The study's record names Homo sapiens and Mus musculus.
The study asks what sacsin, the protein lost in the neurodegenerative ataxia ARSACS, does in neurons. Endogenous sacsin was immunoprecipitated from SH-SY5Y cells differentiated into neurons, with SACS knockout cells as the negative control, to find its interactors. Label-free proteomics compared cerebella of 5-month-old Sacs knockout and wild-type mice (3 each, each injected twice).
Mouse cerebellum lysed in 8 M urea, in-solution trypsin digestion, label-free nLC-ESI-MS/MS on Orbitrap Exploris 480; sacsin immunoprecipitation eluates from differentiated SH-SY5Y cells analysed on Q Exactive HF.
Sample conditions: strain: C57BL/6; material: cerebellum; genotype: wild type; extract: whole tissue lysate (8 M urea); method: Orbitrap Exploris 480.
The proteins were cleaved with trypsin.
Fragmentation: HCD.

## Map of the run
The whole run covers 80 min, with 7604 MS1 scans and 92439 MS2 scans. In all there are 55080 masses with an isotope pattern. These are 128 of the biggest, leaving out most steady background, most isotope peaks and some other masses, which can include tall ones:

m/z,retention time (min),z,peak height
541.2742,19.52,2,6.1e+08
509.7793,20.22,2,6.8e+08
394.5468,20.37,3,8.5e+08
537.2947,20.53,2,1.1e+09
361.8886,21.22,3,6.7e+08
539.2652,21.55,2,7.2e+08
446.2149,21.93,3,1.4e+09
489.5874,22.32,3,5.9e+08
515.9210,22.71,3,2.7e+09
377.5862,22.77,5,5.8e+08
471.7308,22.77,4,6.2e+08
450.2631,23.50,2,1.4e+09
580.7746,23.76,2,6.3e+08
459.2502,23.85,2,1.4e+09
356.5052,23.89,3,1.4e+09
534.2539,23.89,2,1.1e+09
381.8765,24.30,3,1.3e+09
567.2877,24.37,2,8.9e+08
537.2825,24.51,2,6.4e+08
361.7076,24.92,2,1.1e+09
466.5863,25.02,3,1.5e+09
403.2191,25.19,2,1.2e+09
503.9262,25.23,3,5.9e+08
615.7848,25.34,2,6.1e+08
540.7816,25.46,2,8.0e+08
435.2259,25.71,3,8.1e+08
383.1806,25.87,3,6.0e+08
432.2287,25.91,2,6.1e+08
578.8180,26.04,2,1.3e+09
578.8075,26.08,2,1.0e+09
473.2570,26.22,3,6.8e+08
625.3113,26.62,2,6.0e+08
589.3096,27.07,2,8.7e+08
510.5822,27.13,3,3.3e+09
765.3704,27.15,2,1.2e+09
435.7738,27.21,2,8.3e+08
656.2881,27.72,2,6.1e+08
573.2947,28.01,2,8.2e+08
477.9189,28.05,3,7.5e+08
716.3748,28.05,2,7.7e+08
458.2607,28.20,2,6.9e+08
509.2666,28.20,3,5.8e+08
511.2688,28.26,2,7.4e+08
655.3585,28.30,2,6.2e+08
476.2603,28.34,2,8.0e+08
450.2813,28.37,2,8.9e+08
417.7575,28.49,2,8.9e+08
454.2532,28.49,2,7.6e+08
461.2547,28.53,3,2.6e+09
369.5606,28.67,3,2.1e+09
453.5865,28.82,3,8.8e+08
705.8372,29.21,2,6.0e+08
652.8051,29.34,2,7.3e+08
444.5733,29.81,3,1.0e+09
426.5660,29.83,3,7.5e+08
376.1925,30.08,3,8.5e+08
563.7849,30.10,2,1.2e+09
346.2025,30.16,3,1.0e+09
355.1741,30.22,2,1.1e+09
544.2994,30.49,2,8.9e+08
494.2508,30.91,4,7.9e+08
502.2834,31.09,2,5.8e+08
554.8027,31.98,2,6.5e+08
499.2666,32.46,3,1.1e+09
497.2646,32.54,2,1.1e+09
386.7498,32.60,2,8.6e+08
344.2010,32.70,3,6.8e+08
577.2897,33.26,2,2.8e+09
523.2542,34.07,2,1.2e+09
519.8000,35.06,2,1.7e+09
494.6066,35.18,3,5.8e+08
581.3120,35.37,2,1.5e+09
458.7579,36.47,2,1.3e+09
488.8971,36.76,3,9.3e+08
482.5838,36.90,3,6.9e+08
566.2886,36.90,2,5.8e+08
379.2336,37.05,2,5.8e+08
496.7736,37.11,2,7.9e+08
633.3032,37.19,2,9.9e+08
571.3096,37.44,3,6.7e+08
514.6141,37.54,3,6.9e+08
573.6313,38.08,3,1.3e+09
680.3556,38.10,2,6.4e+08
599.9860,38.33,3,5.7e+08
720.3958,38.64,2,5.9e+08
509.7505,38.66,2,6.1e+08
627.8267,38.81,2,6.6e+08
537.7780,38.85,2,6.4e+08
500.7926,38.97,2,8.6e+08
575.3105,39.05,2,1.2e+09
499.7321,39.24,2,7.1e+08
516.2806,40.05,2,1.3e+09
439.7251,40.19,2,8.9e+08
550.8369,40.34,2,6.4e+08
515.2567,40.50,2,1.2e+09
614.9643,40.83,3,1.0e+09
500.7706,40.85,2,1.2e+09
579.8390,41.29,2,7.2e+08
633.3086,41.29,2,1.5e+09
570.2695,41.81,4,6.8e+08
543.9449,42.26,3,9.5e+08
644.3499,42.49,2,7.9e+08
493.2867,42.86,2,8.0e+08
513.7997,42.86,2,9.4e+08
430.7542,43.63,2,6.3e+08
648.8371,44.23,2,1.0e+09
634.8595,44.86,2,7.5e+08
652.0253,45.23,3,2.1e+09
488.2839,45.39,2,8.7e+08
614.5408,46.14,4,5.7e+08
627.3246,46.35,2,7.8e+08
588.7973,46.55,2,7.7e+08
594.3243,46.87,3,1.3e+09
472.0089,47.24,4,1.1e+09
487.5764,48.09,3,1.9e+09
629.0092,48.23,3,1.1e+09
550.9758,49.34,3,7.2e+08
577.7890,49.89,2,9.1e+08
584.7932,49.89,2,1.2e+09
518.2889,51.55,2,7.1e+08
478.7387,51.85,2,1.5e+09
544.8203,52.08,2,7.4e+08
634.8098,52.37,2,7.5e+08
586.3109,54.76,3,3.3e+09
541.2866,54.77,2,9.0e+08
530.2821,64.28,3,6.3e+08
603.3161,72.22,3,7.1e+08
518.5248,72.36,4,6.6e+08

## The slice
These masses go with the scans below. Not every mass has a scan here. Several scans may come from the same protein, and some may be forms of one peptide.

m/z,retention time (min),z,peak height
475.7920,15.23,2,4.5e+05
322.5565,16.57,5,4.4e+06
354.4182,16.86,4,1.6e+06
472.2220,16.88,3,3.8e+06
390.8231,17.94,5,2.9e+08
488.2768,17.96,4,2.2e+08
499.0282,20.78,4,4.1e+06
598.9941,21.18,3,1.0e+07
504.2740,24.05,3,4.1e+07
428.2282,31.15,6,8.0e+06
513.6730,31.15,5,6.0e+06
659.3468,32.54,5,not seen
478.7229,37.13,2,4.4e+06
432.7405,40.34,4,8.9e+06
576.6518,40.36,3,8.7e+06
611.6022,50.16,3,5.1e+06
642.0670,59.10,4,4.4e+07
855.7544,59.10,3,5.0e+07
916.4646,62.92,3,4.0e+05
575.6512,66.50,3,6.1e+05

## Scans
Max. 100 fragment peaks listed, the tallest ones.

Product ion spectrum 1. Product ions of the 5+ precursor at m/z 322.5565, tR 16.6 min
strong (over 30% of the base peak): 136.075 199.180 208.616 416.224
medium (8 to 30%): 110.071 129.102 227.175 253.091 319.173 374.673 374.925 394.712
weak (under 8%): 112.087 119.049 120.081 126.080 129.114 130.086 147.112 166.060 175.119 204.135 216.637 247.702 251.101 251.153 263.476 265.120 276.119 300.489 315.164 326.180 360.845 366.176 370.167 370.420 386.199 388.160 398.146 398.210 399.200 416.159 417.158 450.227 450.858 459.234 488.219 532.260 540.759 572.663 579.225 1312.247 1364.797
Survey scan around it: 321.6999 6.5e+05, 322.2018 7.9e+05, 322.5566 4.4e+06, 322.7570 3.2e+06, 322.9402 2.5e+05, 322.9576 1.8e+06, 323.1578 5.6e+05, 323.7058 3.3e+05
Match: IHDYYEHRYQGK (confidence 0.99)
What each peak is:
- imm Y, 136.075
- imm H, 110.071
- y6++, 394.712
- y1-H2O, 129.102
- b3, 366.176
- y1-NH3, 130.086
- y7++, 459.234
- y7-H2O++, 450.227
- y8+++, 360.845
- y2, 204.135
- y6-NH3++, 386.199
- y8++, 540.759
- y6+++, 263.476
- y1, 147.112
- b2, 251.153
- imm R-NH3, 112.087
- y8-NH3++, 532.260
- b4++, 265.120
- y3-NH3, 315.164
- y5++, 326.180
- b2++, 126.080
- b11+++, 488.219
- imm R, 129.114

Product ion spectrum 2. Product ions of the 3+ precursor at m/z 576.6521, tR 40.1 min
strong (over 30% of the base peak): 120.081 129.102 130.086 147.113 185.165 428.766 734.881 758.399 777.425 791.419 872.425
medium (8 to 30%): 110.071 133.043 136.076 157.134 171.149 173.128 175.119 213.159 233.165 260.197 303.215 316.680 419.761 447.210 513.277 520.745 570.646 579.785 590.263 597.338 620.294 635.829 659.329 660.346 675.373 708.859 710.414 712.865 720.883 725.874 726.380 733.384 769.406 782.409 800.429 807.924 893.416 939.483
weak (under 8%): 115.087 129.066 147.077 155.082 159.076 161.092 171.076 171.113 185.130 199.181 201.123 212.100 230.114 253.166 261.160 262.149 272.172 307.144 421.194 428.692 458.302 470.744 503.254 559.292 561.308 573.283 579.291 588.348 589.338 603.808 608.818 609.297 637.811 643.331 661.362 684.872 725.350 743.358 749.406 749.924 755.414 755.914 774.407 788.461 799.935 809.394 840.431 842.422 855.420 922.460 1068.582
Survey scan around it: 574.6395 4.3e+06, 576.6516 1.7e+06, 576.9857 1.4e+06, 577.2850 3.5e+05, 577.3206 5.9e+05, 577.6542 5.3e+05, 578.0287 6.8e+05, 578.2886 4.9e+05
Match: LRNEFPDERIPTLK (confidence 0.99)
What each peak is:
- b7, 872.425
- y7++, 428.766
- y1, 147.113
- y1-H2O, 129.102
- y1-NH3, 130.086
- b12++, 734.881
- b13++, 791.419
- imm F, 120.081
- y12-H2O++, 720.883
- b12-H2O++ iso1, 726.380
- b4, 513.277
- b5, 660.346
- b12-H2O++, 725.874
- b10++, 635.829
- p-H2O+++, 570.646
- y2, 260.197
- y7-H2O++, 419.761
- b13-H2O++, 782.409
- b9++, 579.291
- b2-NH3, 253.166
- y4, 458.302

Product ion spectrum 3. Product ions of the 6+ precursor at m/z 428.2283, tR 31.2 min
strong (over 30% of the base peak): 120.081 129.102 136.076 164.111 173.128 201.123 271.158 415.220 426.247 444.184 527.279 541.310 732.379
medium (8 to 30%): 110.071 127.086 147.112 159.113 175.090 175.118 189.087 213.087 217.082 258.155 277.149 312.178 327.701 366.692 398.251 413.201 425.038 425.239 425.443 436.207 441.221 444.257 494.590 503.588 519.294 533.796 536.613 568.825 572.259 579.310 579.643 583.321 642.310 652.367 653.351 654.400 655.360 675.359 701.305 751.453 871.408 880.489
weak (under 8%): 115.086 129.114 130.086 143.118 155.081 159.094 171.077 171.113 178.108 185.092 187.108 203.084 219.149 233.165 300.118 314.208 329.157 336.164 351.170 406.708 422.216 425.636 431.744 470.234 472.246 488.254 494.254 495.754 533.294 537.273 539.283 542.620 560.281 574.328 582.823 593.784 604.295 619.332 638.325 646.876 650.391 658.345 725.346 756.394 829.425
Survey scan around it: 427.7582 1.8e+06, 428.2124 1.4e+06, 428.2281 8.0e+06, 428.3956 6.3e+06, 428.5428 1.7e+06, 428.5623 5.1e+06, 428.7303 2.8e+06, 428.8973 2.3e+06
Match: RGDDARPGPWRPFVKPGGWREK (confidence 0.99)
What each peak is:
- y1-H2O, 129.102
- y7++, 415.220
- b4, 444.184
- y6, 732.379
- imm F, 120.081
- y7+++, 277.149
- b15+++ iso1, 579.643
- b13+++, 503.588
- b15+++, 579.310
- b14+++, 536.613
- y6++, 366.692
- y5, 675.359
- y1, 147.112
- b8++, 413.201
- b11+++, 422.216
- b6++, 336.164
- imm W, 159.094
- b3, 329.157
- y1-NH3, 130.086
- a1, 129.114
- y7-NH3++, 406.708
- y7, 829.425

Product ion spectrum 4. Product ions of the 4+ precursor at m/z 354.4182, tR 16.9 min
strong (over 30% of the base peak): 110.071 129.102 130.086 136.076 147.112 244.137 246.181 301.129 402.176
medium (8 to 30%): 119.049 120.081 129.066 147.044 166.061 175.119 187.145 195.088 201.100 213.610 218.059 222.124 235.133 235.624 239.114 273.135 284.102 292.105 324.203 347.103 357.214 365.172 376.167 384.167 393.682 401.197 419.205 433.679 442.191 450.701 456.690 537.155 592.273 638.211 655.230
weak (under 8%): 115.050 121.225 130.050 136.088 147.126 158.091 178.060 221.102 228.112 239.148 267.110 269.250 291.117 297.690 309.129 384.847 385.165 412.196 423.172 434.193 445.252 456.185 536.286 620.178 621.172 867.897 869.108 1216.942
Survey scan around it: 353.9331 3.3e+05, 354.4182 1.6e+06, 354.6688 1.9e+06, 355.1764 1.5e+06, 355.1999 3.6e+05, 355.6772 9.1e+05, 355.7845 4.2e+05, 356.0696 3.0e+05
Match: YHTINGHNCEVK (confidence 0.99)
What each peak is:
- b2, 301.129
- y1-H2O, 129.102
- imm H, 110.071
- y1, 147.112
- imm Y, 136.076
- y1-NH3, 130.086
- y2, 246.181
- b3, 402.176
- y7++, 393.682
- b3-H2O, 384.167
- internal GH, 195.088
- y6++, 365.172
- y5, 592.273
- y8-NH3++, 442.191
- y8++, 450.701
- internal HT, 239.114
- internal NCE, 347.103
- a2, 273.135
- internal NC, 218.059
- y3-H2O, 357.214
- y7-NH3++, 385.165
- b7++, 412.196
- internal NGH, 309.129
- internal HT-H2O, 221.102
- internal NGHN, 423.172

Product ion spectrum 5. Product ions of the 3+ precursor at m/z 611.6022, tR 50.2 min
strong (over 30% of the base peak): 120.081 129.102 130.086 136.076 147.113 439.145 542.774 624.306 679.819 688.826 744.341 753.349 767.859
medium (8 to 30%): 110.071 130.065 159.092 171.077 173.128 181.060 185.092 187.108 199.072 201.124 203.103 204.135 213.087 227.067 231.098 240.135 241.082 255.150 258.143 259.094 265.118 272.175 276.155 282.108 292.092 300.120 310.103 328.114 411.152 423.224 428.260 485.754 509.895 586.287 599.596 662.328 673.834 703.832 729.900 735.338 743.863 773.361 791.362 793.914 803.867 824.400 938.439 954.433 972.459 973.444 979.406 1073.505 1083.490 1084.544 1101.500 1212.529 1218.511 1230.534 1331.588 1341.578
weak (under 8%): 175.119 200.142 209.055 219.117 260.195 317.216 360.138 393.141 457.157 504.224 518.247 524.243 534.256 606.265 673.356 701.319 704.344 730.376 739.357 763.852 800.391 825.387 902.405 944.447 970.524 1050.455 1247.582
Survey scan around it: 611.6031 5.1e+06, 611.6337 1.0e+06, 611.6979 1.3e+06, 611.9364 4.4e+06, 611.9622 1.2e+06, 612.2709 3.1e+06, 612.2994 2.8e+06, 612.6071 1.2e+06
Match: ED[-18.0106]TEEYNLRDYFEK (confidence 0.50); or E[-18.0106]DTEEYNLRDYFEK (confidence 0.40)
What each peak is (best match):
- y9++, 624.306
- y10++, 688.826
- y1, 147.113
- y1-H2O, 129.102
- imm F, 120.081
- y11++, 753.349
- imm Y, 136.076
- y11-H2O++, 744.341
- y1-NH3, 130.086
- y10-H2O++, 679.819
- y8++, 542.774
- b4-H2O, 439.145
- b2, 227.067
- internal TE, 231.098
- y2, 276.155
- y2-H2O, 258.143
- b3, 328.114
- y4, 586.287
- b3-H2O, 310.103
- internal TE-H2O, 213.087
- internal TE-CO, 203.103
- y7++, 485.754
- a2, 199.072
- internal EE-H2O, 241.082
- a3, 300.120
- y3, 423.224
- y12++, 803.867
- internal EE, 259.094
- y8, 1084.544
- y5, 701.319
- b4, 457.157
- b2-H2O, 209.055
- y8-NH3++, 534.256
- internal TEE, 360.138

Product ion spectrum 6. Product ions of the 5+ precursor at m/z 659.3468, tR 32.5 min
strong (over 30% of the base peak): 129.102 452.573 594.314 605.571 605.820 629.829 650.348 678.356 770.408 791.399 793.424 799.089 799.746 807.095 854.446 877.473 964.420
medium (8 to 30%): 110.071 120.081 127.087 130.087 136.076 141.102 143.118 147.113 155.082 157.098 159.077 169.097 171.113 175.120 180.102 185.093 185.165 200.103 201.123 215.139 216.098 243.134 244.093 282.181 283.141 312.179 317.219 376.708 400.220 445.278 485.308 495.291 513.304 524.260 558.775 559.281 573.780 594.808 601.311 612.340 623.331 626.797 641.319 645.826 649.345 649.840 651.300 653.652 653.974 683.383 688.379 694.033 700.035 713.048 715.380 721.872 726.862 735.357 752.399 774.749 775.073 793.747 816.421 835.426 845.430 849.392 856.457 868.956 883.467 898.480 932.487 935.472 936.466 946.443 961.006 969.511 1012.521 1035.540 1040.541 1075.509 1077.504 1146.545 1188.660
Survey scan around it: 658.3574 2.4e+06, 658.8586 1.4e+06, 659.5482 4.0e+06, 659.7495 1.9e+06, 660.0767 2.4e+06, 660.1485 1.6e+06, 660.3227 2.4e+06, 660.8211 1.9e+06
Match: ASRPLSASQPSLPHGVPAPSPAASARPASSSTPR (confidence 0.90)
What each peak is:
- y14++, 678.356
- y14+++, 452.573
- y25+++, 799.089
- b16++, 793.424
- y18++, 854.446
- y12++, 594.314
- b8, 770.408
- b18++, 877.473
- y13++, 629.829
- b20++, 969.511
- y15++, 721.872
- b9, 898.480
- b7, 683.383
- imm H, 110.071
- y1, 175.120
- b20-NH3++, 961.006
- b8-H2O, 752.399
- b2, 159.077
- b14++, 715.380
- b6, 612.340
- y20++, 932.487
- y22+++, 700.035
- y18-H2O++, 845.430
- b18-NH3++, 868.956
- y22-H2O++, 1040.541
- b8-H2O++, 376.708
- y10-NH3, 1012.521

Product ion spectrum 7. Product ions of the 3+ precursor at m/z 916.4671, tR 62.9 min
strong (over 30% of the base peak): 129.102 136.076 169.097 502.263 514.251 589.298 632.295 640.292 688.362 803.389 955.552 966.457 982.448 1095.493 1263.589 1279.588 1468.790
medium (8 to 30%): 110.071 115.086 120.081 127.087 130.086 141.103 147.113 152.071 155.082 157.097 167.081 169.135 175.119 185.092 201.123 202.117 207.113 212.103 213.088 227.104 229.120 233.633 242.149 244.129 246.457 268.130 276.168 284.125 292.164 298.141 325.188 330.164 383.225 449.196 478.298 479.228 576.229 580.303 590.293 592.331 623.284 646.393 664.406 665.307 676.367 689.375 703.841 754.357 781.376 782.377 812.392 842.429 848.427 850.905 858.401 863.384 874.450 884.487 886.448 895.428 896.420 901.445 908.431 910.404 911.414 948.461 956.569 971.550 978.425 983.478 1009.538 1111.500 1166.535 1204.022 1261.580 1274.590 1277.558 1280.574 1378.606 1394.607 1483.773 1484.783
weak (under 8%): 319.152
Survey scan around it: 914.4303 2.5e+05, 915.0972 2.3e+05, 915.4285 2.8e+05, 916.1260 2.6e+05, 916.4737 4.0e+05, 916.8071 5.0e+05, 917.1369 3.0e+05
Match: YKPAPLATLPSTLDP[+15.9949]AEYDVSPETR (confidence 0.25); or YKP[+15.9949]APLATLPSTLDPAEYDVSPETR (confidence 0.15); or YKPAP[+15.9949]LATLPSTLDPAEYDVSPETR (confidence 0.15); or YKPAPLATLP[+15.9949]STLDPAEYDVSPETR (confidence 0.10)
What each peak is (best match):
- y7, 803.389
- y8, 966.457
- y11, 1279.588
- y6, 688.362
- y5, 589.298
- internal PSTLD, 514.251
- b14, 1468.790
- y9, 1095.493
- y11++, 640.292
- b9, 955.552
- y4, 502.263
- imm Y, 136.076
- y1, 175.119
- y10, 1166.535
- y2, 276.168
- b2, 292.164
- y11-H2O, 1261.580
- y12, 1394.607
- internal TLD, 330.164
- y13++, 754.357

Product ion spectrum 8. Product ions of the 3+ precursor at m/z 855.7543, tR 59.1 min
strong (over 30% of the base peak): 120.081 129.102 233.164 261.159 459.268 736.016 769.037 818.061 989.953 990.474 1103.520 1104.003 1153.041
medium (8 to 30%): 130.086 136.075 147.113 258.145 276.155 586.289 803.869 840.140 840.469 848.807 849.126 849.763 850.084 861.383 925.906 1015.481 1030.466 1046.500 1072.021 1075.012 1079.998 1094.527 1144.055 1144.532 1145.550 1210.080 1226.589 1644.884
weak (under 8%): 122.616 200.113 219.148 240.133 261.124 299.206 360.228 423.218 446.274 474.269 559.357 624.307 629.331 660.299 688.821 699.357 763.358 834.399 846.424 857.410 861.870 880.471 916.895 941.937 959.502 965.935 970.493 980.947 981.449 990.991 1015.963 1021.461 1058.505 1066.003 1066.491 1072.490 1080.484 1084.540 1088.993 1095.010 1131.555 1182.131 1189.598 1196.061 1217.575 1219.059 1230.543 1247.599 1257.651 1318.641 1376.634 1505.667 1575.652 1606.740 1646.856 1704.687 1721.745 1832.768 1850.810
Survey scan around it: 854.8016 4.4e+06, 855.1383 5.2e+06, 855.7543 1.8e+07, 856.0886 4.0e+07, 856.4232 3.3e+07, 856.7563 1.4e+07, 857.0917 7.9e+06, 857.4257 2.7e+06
Match: IFVGGIKEDTEEYNLRDYFEK (confidence 0.99)
What each peak is:
- y19++, 1153.041
- y18++, 1103.520
- y19+++, 769.037
- b2, 261.159
- y20+++, 818.061
- a2, 233.164
- y15++, 989.953
- b17++, 990.474
- y1-H2O, 129.102
- y18+++, 736.016
- imm F, 120.081
- b20++, 1210.080
- y14++, 925.906
- y1, 147.113
- y17++, 1075.012
- p-H2O+++, 849.763
- b19++, 1145.550
- y1-NH3, 130.086
- y20++, 1226.589
- y4, 586.289
- b18++, 1072.021
- y2-H2O, 258.145
- y12++, 803.869
- y16++, 1046.500
- y2, 276.155
- imm Y, 136.075
- y19-NH3++, 1144.532
- y18-H2O++, 1094.527
- p-NH3+++, 850.084
- y13++, 861.383
- y19-H2O++, 1144.055
- y18-NH3++, 1095.010
- b5, 474.269
- y12, 1606.740
- y9, 1247.599
- y9++, 624.307
- y14, 1850.810
- y8, 1084.540
- y14-H2O++, 916.895
- y13, 1721.745
- y10, 1376.634
- y10++, 688.821
- b12, 1318.641
- internal GIK, 299.206
- y3, 423.218
- y6, 857.410
- y15-NH3++, 981.449
- b3, 360.228
- y14-H2O, 1832.768
- y7, 970.493
- a5, 446.274
- b11, 1189.598
- b15-NH3++, 846.424
- y17-H2O++, 1066.003
- b9, 959.502
- y17-NH3++, 1066.491
- y20-H2O++, 1217.575
- y11, 1505.667
- y15-H2O++, 980.947

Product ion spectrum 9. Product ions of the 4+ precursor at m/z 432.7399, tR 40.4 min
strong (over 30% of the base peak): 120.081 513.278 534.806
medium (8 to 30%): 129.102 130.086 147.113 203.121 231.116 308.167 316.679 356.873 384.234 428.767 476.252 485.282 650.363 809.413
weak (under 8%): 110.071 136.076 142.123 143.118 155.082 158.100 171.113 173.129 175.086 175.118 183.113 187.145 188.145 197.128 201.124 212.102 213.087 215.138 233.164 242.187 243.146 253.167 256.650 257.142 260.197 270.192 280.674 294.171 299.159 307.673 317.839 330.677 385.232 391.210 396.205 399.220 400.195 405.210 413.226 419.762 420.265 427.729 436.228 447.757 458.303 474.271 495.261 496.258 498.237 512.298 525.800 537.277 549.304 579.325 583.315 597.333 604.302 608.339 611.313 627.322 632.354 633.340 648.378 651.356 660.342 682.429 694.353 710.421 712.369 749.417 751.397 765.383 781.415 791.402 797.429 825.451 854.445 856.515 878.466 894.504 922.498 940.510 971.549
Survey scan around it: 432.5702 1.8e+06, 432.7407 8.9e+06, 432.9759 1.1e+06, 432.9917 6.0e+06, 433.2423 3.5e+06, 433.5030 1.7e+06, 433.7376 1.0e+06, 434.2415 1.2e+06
Same neutral mass as scan 2, in a different charge state and at about the same time. Recurring here: that scan's b4, b5, y1, y2, y4 and y7++.
Match: LRNEFPDERIPTLK (confidence 0.99)
What each peak is:
- imm F, 120.081
- b4, 513.278
- y9++, 534.806
- y1, 147.113
- y7++, 428.767
- y1-H2O, 129.102
- a4, 485.282
- y1-NH3, 130.086
- y9+++, 356.873
- b3, 384.234
- b5, 660.342
- internal TL-CO, 187.145
- y2, 260.197
- b2-NH3, 253.167
- b4++, 257.142
- internal PDERI, 611.313
- internal TL, 215.138
- y4, 458.303
- y8, 971.549
- internal PD, 213.087
- y9-H2O++, 525.800
- b10-NH3++, 627.322
- b2, 270.192
- a5, 632.354
- b5++, 330.677
- internal TL-H2O, 197.128
- y7, 856.515
- y7-H2O++ iso1, 420.265
- y7-H2O++, 419.762
- b4-H2O, 495.261
- internal RNE, 400.195
- y10++, 608.339
- y2-H2O, 242.187

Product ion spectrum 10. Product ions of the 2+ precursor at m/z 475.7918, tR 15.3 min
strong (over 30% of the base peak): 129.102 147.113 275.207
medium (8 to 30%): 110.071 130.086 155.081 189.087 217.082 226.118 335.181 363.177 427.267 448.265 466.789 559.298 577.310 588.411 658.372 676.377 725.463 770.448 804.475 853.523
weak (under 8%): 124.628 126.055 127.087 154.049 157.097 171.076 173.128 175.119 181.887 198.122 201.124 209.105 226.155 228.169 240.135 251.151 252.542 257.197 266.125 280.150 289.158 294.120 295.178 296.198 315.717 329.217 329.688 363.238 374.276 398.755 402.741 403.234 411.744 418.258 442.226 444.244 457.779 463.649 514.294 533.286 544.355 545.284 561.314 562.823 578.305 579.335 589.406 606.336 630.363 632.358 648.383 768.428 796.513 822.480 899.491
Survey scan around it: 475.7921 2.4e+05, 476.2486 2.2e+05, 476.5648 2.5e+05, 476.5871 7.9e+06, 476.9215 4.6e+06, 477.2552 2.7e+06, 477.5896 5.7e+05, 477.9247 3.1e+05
Match: PGAHLTVKK (confidence 0.99)
What each peak is:
- y1-H2O, 129.102
- y1, 147.113
- y2, 275.207
- y1-NH3, 130.086
- y8, 853.523
- b4, 363.177
- y8++, 427.267
- b7, 676.377
- b7-H2O, 658.372
- b6, 577.310
- b2, 155.081
- b3, 226.118
- p-H2O++, 466.789
- imm H, 110.071
- b8, 804.475
- y5, 588.411
- a4, 335.181
- y6, 725.463
- b6-H2O, 559.298
- y2-H2O, 257.197
- y6++, 363.238
- b8++, 402.741
- y7++, 398.755
- internal HL, 251.151
- y3, 374.276
- a7, 648.383
- internal TV-CO, 173.128
- internal GAH, 266.125
- b6++, 289.158
- internal VK, 228.169
- y8-H2O++, 418.258
- internal TVK, 329.217
- b7-H2O++, 329.688
- internal TV, 201.124
- a2, 127.087
- internal AH, 209.105
- b6-H2O++, 280.150
- a3, 198.122

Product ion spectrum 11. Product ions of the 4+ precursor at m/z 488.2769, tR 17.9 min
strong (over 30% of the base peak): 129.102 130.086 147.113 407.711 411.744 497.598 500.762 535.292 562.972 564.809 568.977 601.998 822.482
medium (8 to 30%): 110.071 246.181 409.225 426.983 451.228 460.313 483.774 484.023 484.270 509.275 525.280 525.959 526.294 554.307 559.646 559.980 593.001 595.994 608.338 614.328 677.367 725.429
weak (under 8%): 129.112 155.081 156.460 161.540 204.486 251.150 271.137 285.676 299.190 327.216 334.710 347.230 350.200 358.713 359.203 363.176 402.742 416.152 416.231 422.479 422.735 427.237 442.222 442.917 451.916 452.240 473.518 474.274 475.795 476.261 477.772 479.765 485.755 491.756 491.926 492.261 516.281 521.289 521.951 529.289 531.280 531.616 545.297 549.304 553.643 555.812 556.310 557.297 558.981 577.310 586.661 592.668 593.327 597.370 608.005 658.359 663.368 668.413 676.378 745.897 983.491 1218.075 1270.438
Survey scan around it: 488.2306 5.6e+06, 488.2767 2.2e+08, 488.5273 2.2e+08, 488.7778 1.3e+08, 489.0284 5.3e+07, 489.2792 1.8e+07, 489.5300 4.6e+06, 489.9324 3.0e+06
Match: RAVSREDSVKPGAHLTVK (confidence 0.99)
What each peak is:
- y1-H2O, 129.102
- b10++, 564.809
- y8++, 411.744
- y1, 147.113
- b14+++, 497.598
- b7++, 407.711
- y1-NH3, 130.086
- b16+++, 568.977
- b15+++, 535.292
- b17+++, 601.998
- y8, 822.482
- b9++, 500.762
- p-NH3++++, 484.023
- p-NH3++++ iso1, 484.270
- b8++, 451.228
- y7, 725.429
- p-H2O++++, 483.774
- b11+++, 409.225
- imm H, 110.071
- y2, 246.181
- b13++, 677.367
- y4, 460.313
- internal PGAHL, 476.261
- b9-NH3, 983.491
- y5, 597.370
- b13+++, 451.916
- y6, 668.413
- y6++, 334.710
- y9++, 475.795
- internal PGAH, 363.176
- b8-H2O++, 442.222
- y3, 347.230
- y5++, 299.190
- internal PG, 155.081
- y8-H2O++, 402.742
- b9-H2O++, 491.756
- internal HL, 251.150
- b14++, 745.897
- b6++, 350.200
- b3, 327.216
- b5++, 285.676
- internal PGAHLT, 577.310
- a1, 129.112

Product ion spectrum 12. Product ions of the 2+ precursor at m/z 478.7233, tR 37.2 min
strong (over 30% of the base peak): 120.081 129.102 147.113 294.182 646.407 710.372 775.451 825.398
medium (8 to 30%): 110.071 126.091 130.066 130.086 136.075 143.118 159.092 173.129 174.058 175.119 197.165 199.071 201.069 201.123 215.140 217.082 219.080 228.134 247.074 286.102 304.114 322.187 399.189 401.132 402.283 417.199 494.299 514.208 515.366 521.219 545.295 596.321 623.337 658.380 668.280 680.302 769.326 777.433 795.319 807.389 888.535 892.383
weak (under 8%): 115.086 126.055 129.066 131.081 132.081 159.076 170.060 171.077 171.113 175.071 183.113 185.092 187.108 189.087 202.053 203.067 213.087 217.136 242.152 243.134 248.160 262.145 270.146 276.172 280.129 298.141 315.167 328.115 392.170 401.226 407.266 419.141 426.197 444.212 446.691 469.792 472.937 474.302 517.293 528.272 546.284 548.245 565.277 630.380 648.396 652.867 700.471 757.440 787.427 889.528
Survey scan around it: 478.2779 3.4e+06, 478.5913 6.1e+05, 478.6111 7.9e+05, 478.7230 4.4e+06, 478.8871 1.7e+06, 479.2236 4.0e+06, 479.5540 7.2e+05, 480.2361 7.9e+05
Match: MDSESLFK (confidence 0.99)
What each peak is:
- y7, 825.398
- y1-H2O, 129.102
- y6, 710.372
- y1, 147.113
- y2, 294.182
- imm F, 120.081
- b2, 247.074
- a2, 219.080
- y1-NH3, 130.086
- y7-H2O, 807.389
- y4, 494.299
- internal SES, 304.114
- internal SES-H2O, 286.102
- internal SESL, 417.199
- y5, 623.337
- internal DSES, 419.141
- y3, 407.266
- y2-H2O, 276.172

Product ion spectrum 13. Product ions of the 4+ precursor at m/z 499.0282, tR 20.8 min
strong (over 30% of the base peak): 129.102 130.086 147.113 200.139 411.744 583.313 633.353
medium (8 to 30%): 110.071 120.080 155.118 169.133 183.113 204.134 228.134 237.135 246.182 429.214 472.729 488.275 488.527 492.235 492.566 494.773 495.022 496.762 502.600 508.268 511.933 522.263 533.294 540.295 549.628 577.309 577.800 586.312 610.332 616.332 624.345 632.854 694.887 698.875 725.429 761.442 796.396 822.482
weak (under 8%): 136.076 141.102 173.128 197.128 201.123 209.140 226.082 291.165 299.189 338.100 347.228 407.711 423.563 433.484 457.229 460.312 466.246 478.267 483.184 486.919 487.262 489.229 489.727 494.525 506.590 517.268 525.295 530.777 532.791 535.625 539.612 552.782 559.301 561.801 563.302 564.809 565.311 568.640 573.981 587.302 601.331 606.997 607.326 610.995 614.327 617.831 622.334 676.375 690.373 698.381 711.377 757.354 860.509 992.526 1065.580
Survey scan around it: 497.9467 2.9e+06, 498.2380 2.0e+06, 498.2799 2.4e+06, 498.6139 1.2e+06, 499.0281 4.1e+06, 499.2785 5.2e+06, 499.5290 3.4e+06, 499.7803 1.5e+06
Relative to scan 11, this peptide measures about 43.01 Da heavier. The peaks in common include that scan's y1, y2, y3, y4, y5++, y7, y8 and y8++. Moved by the same mass, divided by the ion's charge: scan 11's b7++ to 429.214, b8++ to 472.729, b9++ to 522.263, b10++ to 586.312, b11+++ to 423.563.
Match: [+43.0058]-RAVSREDSVKPGAHLTVK (confidence 0.70)
What each peak is:
- y1-H2O, 129.102
- y1, 147.113
- b16+++, 583.313
- y1-NH3, 130.086
- y8++, 411.744
- b10++, 586.312
- b7++, 429.214
- b10-H2O++, 577.309
- b14+++, 511.933
- y8, 822.482
- b9++, 522.263
- b17+++, 616.332
- imm H, 110.071
- b15+++, 549.628
- p-NH3++++ iso1, 495.022
- p-NH3++++, 494.773
- b8++, 472.729
- b10-NH3++, 577.800
- y7, 725.429
- y2, 246.182
- y5++, 299.189
- b11+++, 423.563
- p-H2O++++, 494.525
- y4, 460.312
- b13+++, 466.246
- y3, 347.228

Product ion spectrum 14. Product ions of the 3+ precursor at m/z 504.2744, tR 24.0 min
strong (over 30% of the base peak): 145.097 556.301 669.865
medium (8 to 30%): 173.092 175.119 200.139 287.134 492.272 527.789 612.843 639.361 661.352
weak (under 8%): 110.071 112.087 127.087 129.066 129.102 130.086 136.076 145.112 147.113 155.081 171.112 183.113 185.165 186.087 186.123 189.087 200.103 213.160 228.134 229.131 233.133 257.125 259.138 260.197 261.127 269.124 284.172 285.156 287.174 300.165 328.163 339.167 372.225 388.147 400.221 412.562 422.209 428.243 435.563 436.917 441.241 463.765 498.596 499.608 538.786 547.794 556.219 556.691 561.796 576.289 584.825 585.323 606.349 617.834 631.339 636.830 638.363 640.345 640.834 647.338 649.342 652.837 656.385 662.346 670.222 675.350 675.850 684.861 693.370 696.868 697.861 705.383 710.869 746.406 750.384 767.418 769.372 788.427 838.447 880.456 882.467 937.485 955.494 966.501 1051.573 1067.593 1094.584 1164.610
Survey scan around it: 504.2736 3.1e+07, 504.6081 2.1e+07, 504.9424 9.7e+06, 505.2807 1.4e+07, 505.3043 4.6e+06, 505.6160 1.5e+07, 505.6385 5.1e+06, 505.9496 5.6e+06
Match: TANLGAGAAQPLRDR (confidence 0.99)
What each peak is:
- y11++, 556.301
- y13++, 669.865
- a2, 145.097
- y12++, 612.843
- b2, 173.092
- y10++, 527.789
- y9++, 492.272
- b3, 287.134
- y1, 175.119
- internal NL-CO, 200.139
- y13-NH3++, 661.352
- y5-NH3, 639.361
- internal AN, 186.087
- internal NL, 228.134
- y14++, 705.383
- y14-NH3++, 696.868
- y7-NH3, 838.447
- y8++, 463.765
- y7++, 428.243
- y5, 656.385
- a4, 372.225
- y6-NH3, 767.418
- internal AQ, 200.103
- internal GA, 129.066
- internal GAGA, 257.125
- imm R-NH3, 112.087
- b3-H2O, 269.124
- internal GAAQ, 328.163
- b4, 400.221
- b2-H2O, 155.081
- internal NLG, 285.156
- internal LG, 171.112
- a3, 259.138
- p-NH3+++, 498.596

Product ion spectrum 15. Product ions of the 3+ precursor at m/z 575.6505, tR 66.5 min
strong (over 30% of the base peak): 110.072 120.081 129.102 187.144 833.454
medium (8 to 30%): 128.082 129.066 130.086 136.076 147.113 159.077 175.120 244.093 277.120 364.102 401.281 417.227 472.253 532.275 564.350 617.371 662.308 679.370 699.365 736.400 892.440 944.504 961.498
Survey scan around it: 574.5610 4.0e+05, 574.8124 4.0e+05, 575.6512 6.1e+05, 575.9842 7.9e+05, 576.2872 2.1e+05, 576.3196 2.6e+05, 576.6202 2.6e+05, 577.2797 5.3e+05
Match: LKFEVFQPGDYIIR (confidence 0.99)
What each peak is:
- y7, 833.454
- imm F, 120.081
- y6, 736.400
- y7++, 417.227
- y4, 564.350
- y1, 175.120
- imm Y, 136.076
- internal FE, 277.120
- y5, 679.370
- b5, 617.371
- y3, 401.281
- y8, 961.498
- y8-H2O++, 472.253

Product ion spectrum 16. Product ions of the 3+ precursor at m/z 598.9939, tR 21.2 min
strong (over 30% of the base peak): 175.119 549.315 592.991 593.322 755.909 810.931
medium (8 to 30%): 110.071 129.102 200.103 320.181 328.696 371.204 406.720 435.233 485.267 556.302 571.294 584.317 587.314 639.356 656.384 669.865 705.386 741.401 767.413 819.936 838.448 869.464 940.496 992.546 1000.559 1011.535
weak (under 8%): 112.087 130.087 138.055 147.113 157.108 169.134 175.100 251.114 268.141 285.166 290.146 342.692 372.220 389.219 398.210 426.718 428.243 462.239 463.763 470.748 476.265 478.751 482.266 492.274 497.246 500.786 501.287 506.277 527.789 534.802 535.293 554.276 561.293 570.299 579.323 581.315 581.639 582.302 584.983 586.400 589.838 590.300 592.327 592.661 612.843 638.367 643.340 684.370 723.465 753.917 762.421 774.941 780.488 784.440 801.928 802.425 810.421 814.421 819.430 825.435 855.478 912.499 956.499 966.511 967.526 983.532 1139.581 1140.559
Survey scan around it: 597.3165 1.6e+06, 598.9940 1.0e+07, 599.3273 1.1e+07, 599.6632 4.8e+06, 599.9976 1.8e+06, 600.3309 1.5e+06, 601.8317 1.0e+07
Compared with scan 14, this peptide measures about 284.16 Da heavier. Recurring here: that scan's y7++, y8++, y9++, y10++, y11++, y12++, y13++ and y14++. Shifted by that mass: that scan's b3 to 571.294 (b5 here), b4 to 684.370 (b6 here).
Match: QRTANLGAGAAQPLRDR (confidence 0.99)
What each peak is:
- p-NH3+++, 593.322
- p-H2O+++, 592.991
- b16++, 810.931
- y1, 175.119
- y15++, 755.909
- y5-NH3, 639.356
- y11++, 556.302
- b9++, 435.233
- y5, 656.384
- b9, 869.464
- b11, 1011.535
- y5++, 328.696
- y14++, 705.386
- y5-NH3++, 320.181
- y6-NH3, 767.413
- b10, 940.496
- b8++, 406.720
- y7-NH3, 838.448
- internal AQ, 200.103
- b7++, 371.204
- b5, 571.294
- b7, 741.401
- y13++, 669.865
- y6, 784.440
- b16-NH3++, 802.425
- b2-NH3, 268.141
- imm R-NH3, 112.087
- y12++, 612.843
- b12, 1139.581
- b2, 285.166
- b10++, 470.748
- y7++, 428.243
- y9-NH3, 966.511
- y9, 983.532
- b8-NH3++, 398.210
- b10-NH3++, 462.239
- y9++, 492.274
- y2, 290.146
- y8++, 463.763
- b12++, 570.299
- b6++, 342.692
- a10, 912.499
- b9-NH3++, 426.718
- b16-H2O++, 801.928
- b11++, 506.277
- y5-H2O, 638.367
- b6, 684.370
- b12-H2O++, 561.293
- y16-NH3++, 825.435
- y1-H2O, 157.108
- y7, 855.478
- y10++, 527.789
- b5-NH3, 554.276

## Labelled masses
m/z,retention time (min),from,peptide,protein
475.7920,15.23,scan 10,PGAHLTVKK,Hnrnpa3 (or a close relative)
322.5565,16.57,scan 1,IHDYYEHRYQGK,Hcn2 (or a close relative)
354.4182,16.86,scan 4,YHTINGHNCEVK,Hnrnpa3
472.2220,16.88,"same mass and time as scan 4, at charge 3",YHTINGHNCEVK,Hnrnpa3
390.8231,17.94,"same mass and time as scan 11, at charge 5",RAVSREDSVKPGAHLTVK,Hnrnpa3
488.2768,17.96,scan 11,RAVSREDSVKPGAHLTVK,Hnrnpa3
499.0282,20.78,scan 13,[+43.0058]-RAVSREDSVKPGAHLTVK (uncertain),"Hnrnpa3, if the peptide is right"
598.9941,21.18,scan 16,QRTANLGAGAAQPLRDR,Apoe
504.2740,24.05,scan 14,TANLGAGAAQPLRDR,Apoe
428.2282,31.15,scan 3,RGDDARPGPWRPFVKPGGWREK,Eif3a
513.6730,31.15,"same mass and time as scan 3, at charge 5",RGDDARPGPWRPFVKPGGWREK,Eif3a
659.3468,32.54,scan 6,ASRPLSASQPSLPHGVPAPSPAASARPASSSTPR,Hcn2
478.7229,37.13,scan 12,MDSESLFK,Gmppa
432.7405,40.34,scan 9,LRNEFPDERIPTLK,Gde1
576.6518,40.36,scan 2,LRNEFPDERIPTLK,Gde1
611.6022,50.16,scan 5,ED[-18.0106]TEEYNLRDYFEK (site uncertain),Hnrnpa3
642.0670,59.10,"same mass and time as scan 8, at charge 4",IFVGGIKEDTEEYNLRDYFEK,Hnrnpa3
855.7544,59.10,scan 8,IFVGGIKEDTEEYNLRDYFEK,Hnrnpa3
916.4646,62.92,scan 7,YKPAPLATLPSTLDP[+15.9949]AEYDVSPETR (only a guess),"Ndufb4, if the peptide is right"
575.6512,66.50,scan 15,LKFEVFQPGDYIIR,Hcn2

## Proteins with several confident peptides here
- Scans 1, 6 and 15: 3 peptides of Potassium/sodium hyperpolarization-activated cyclic nucleotide-gated channel 2 (Hcn2, O88703). These scans cover residues 473-484, 533-546 and 788-821 of its 863 residues. 1 of the peptides could also come from a close relative.
- Scans 4, 5, 8, 10 and 11: 5 peptides of Heterogeneous nuclear ribonucleoprotein A3 (Hnrnpa3, Q8BG05). These scans cover residues 109-148 and 188-199 of its 379 residues. 1 of the peptides could also come from a close relative. Scan 13 may belong here too.
- Scans 14 and 16: 2 peptides of Apolipoprotein E (Apoe, P08226). These scans cover residues 200-216 of its 311 residues.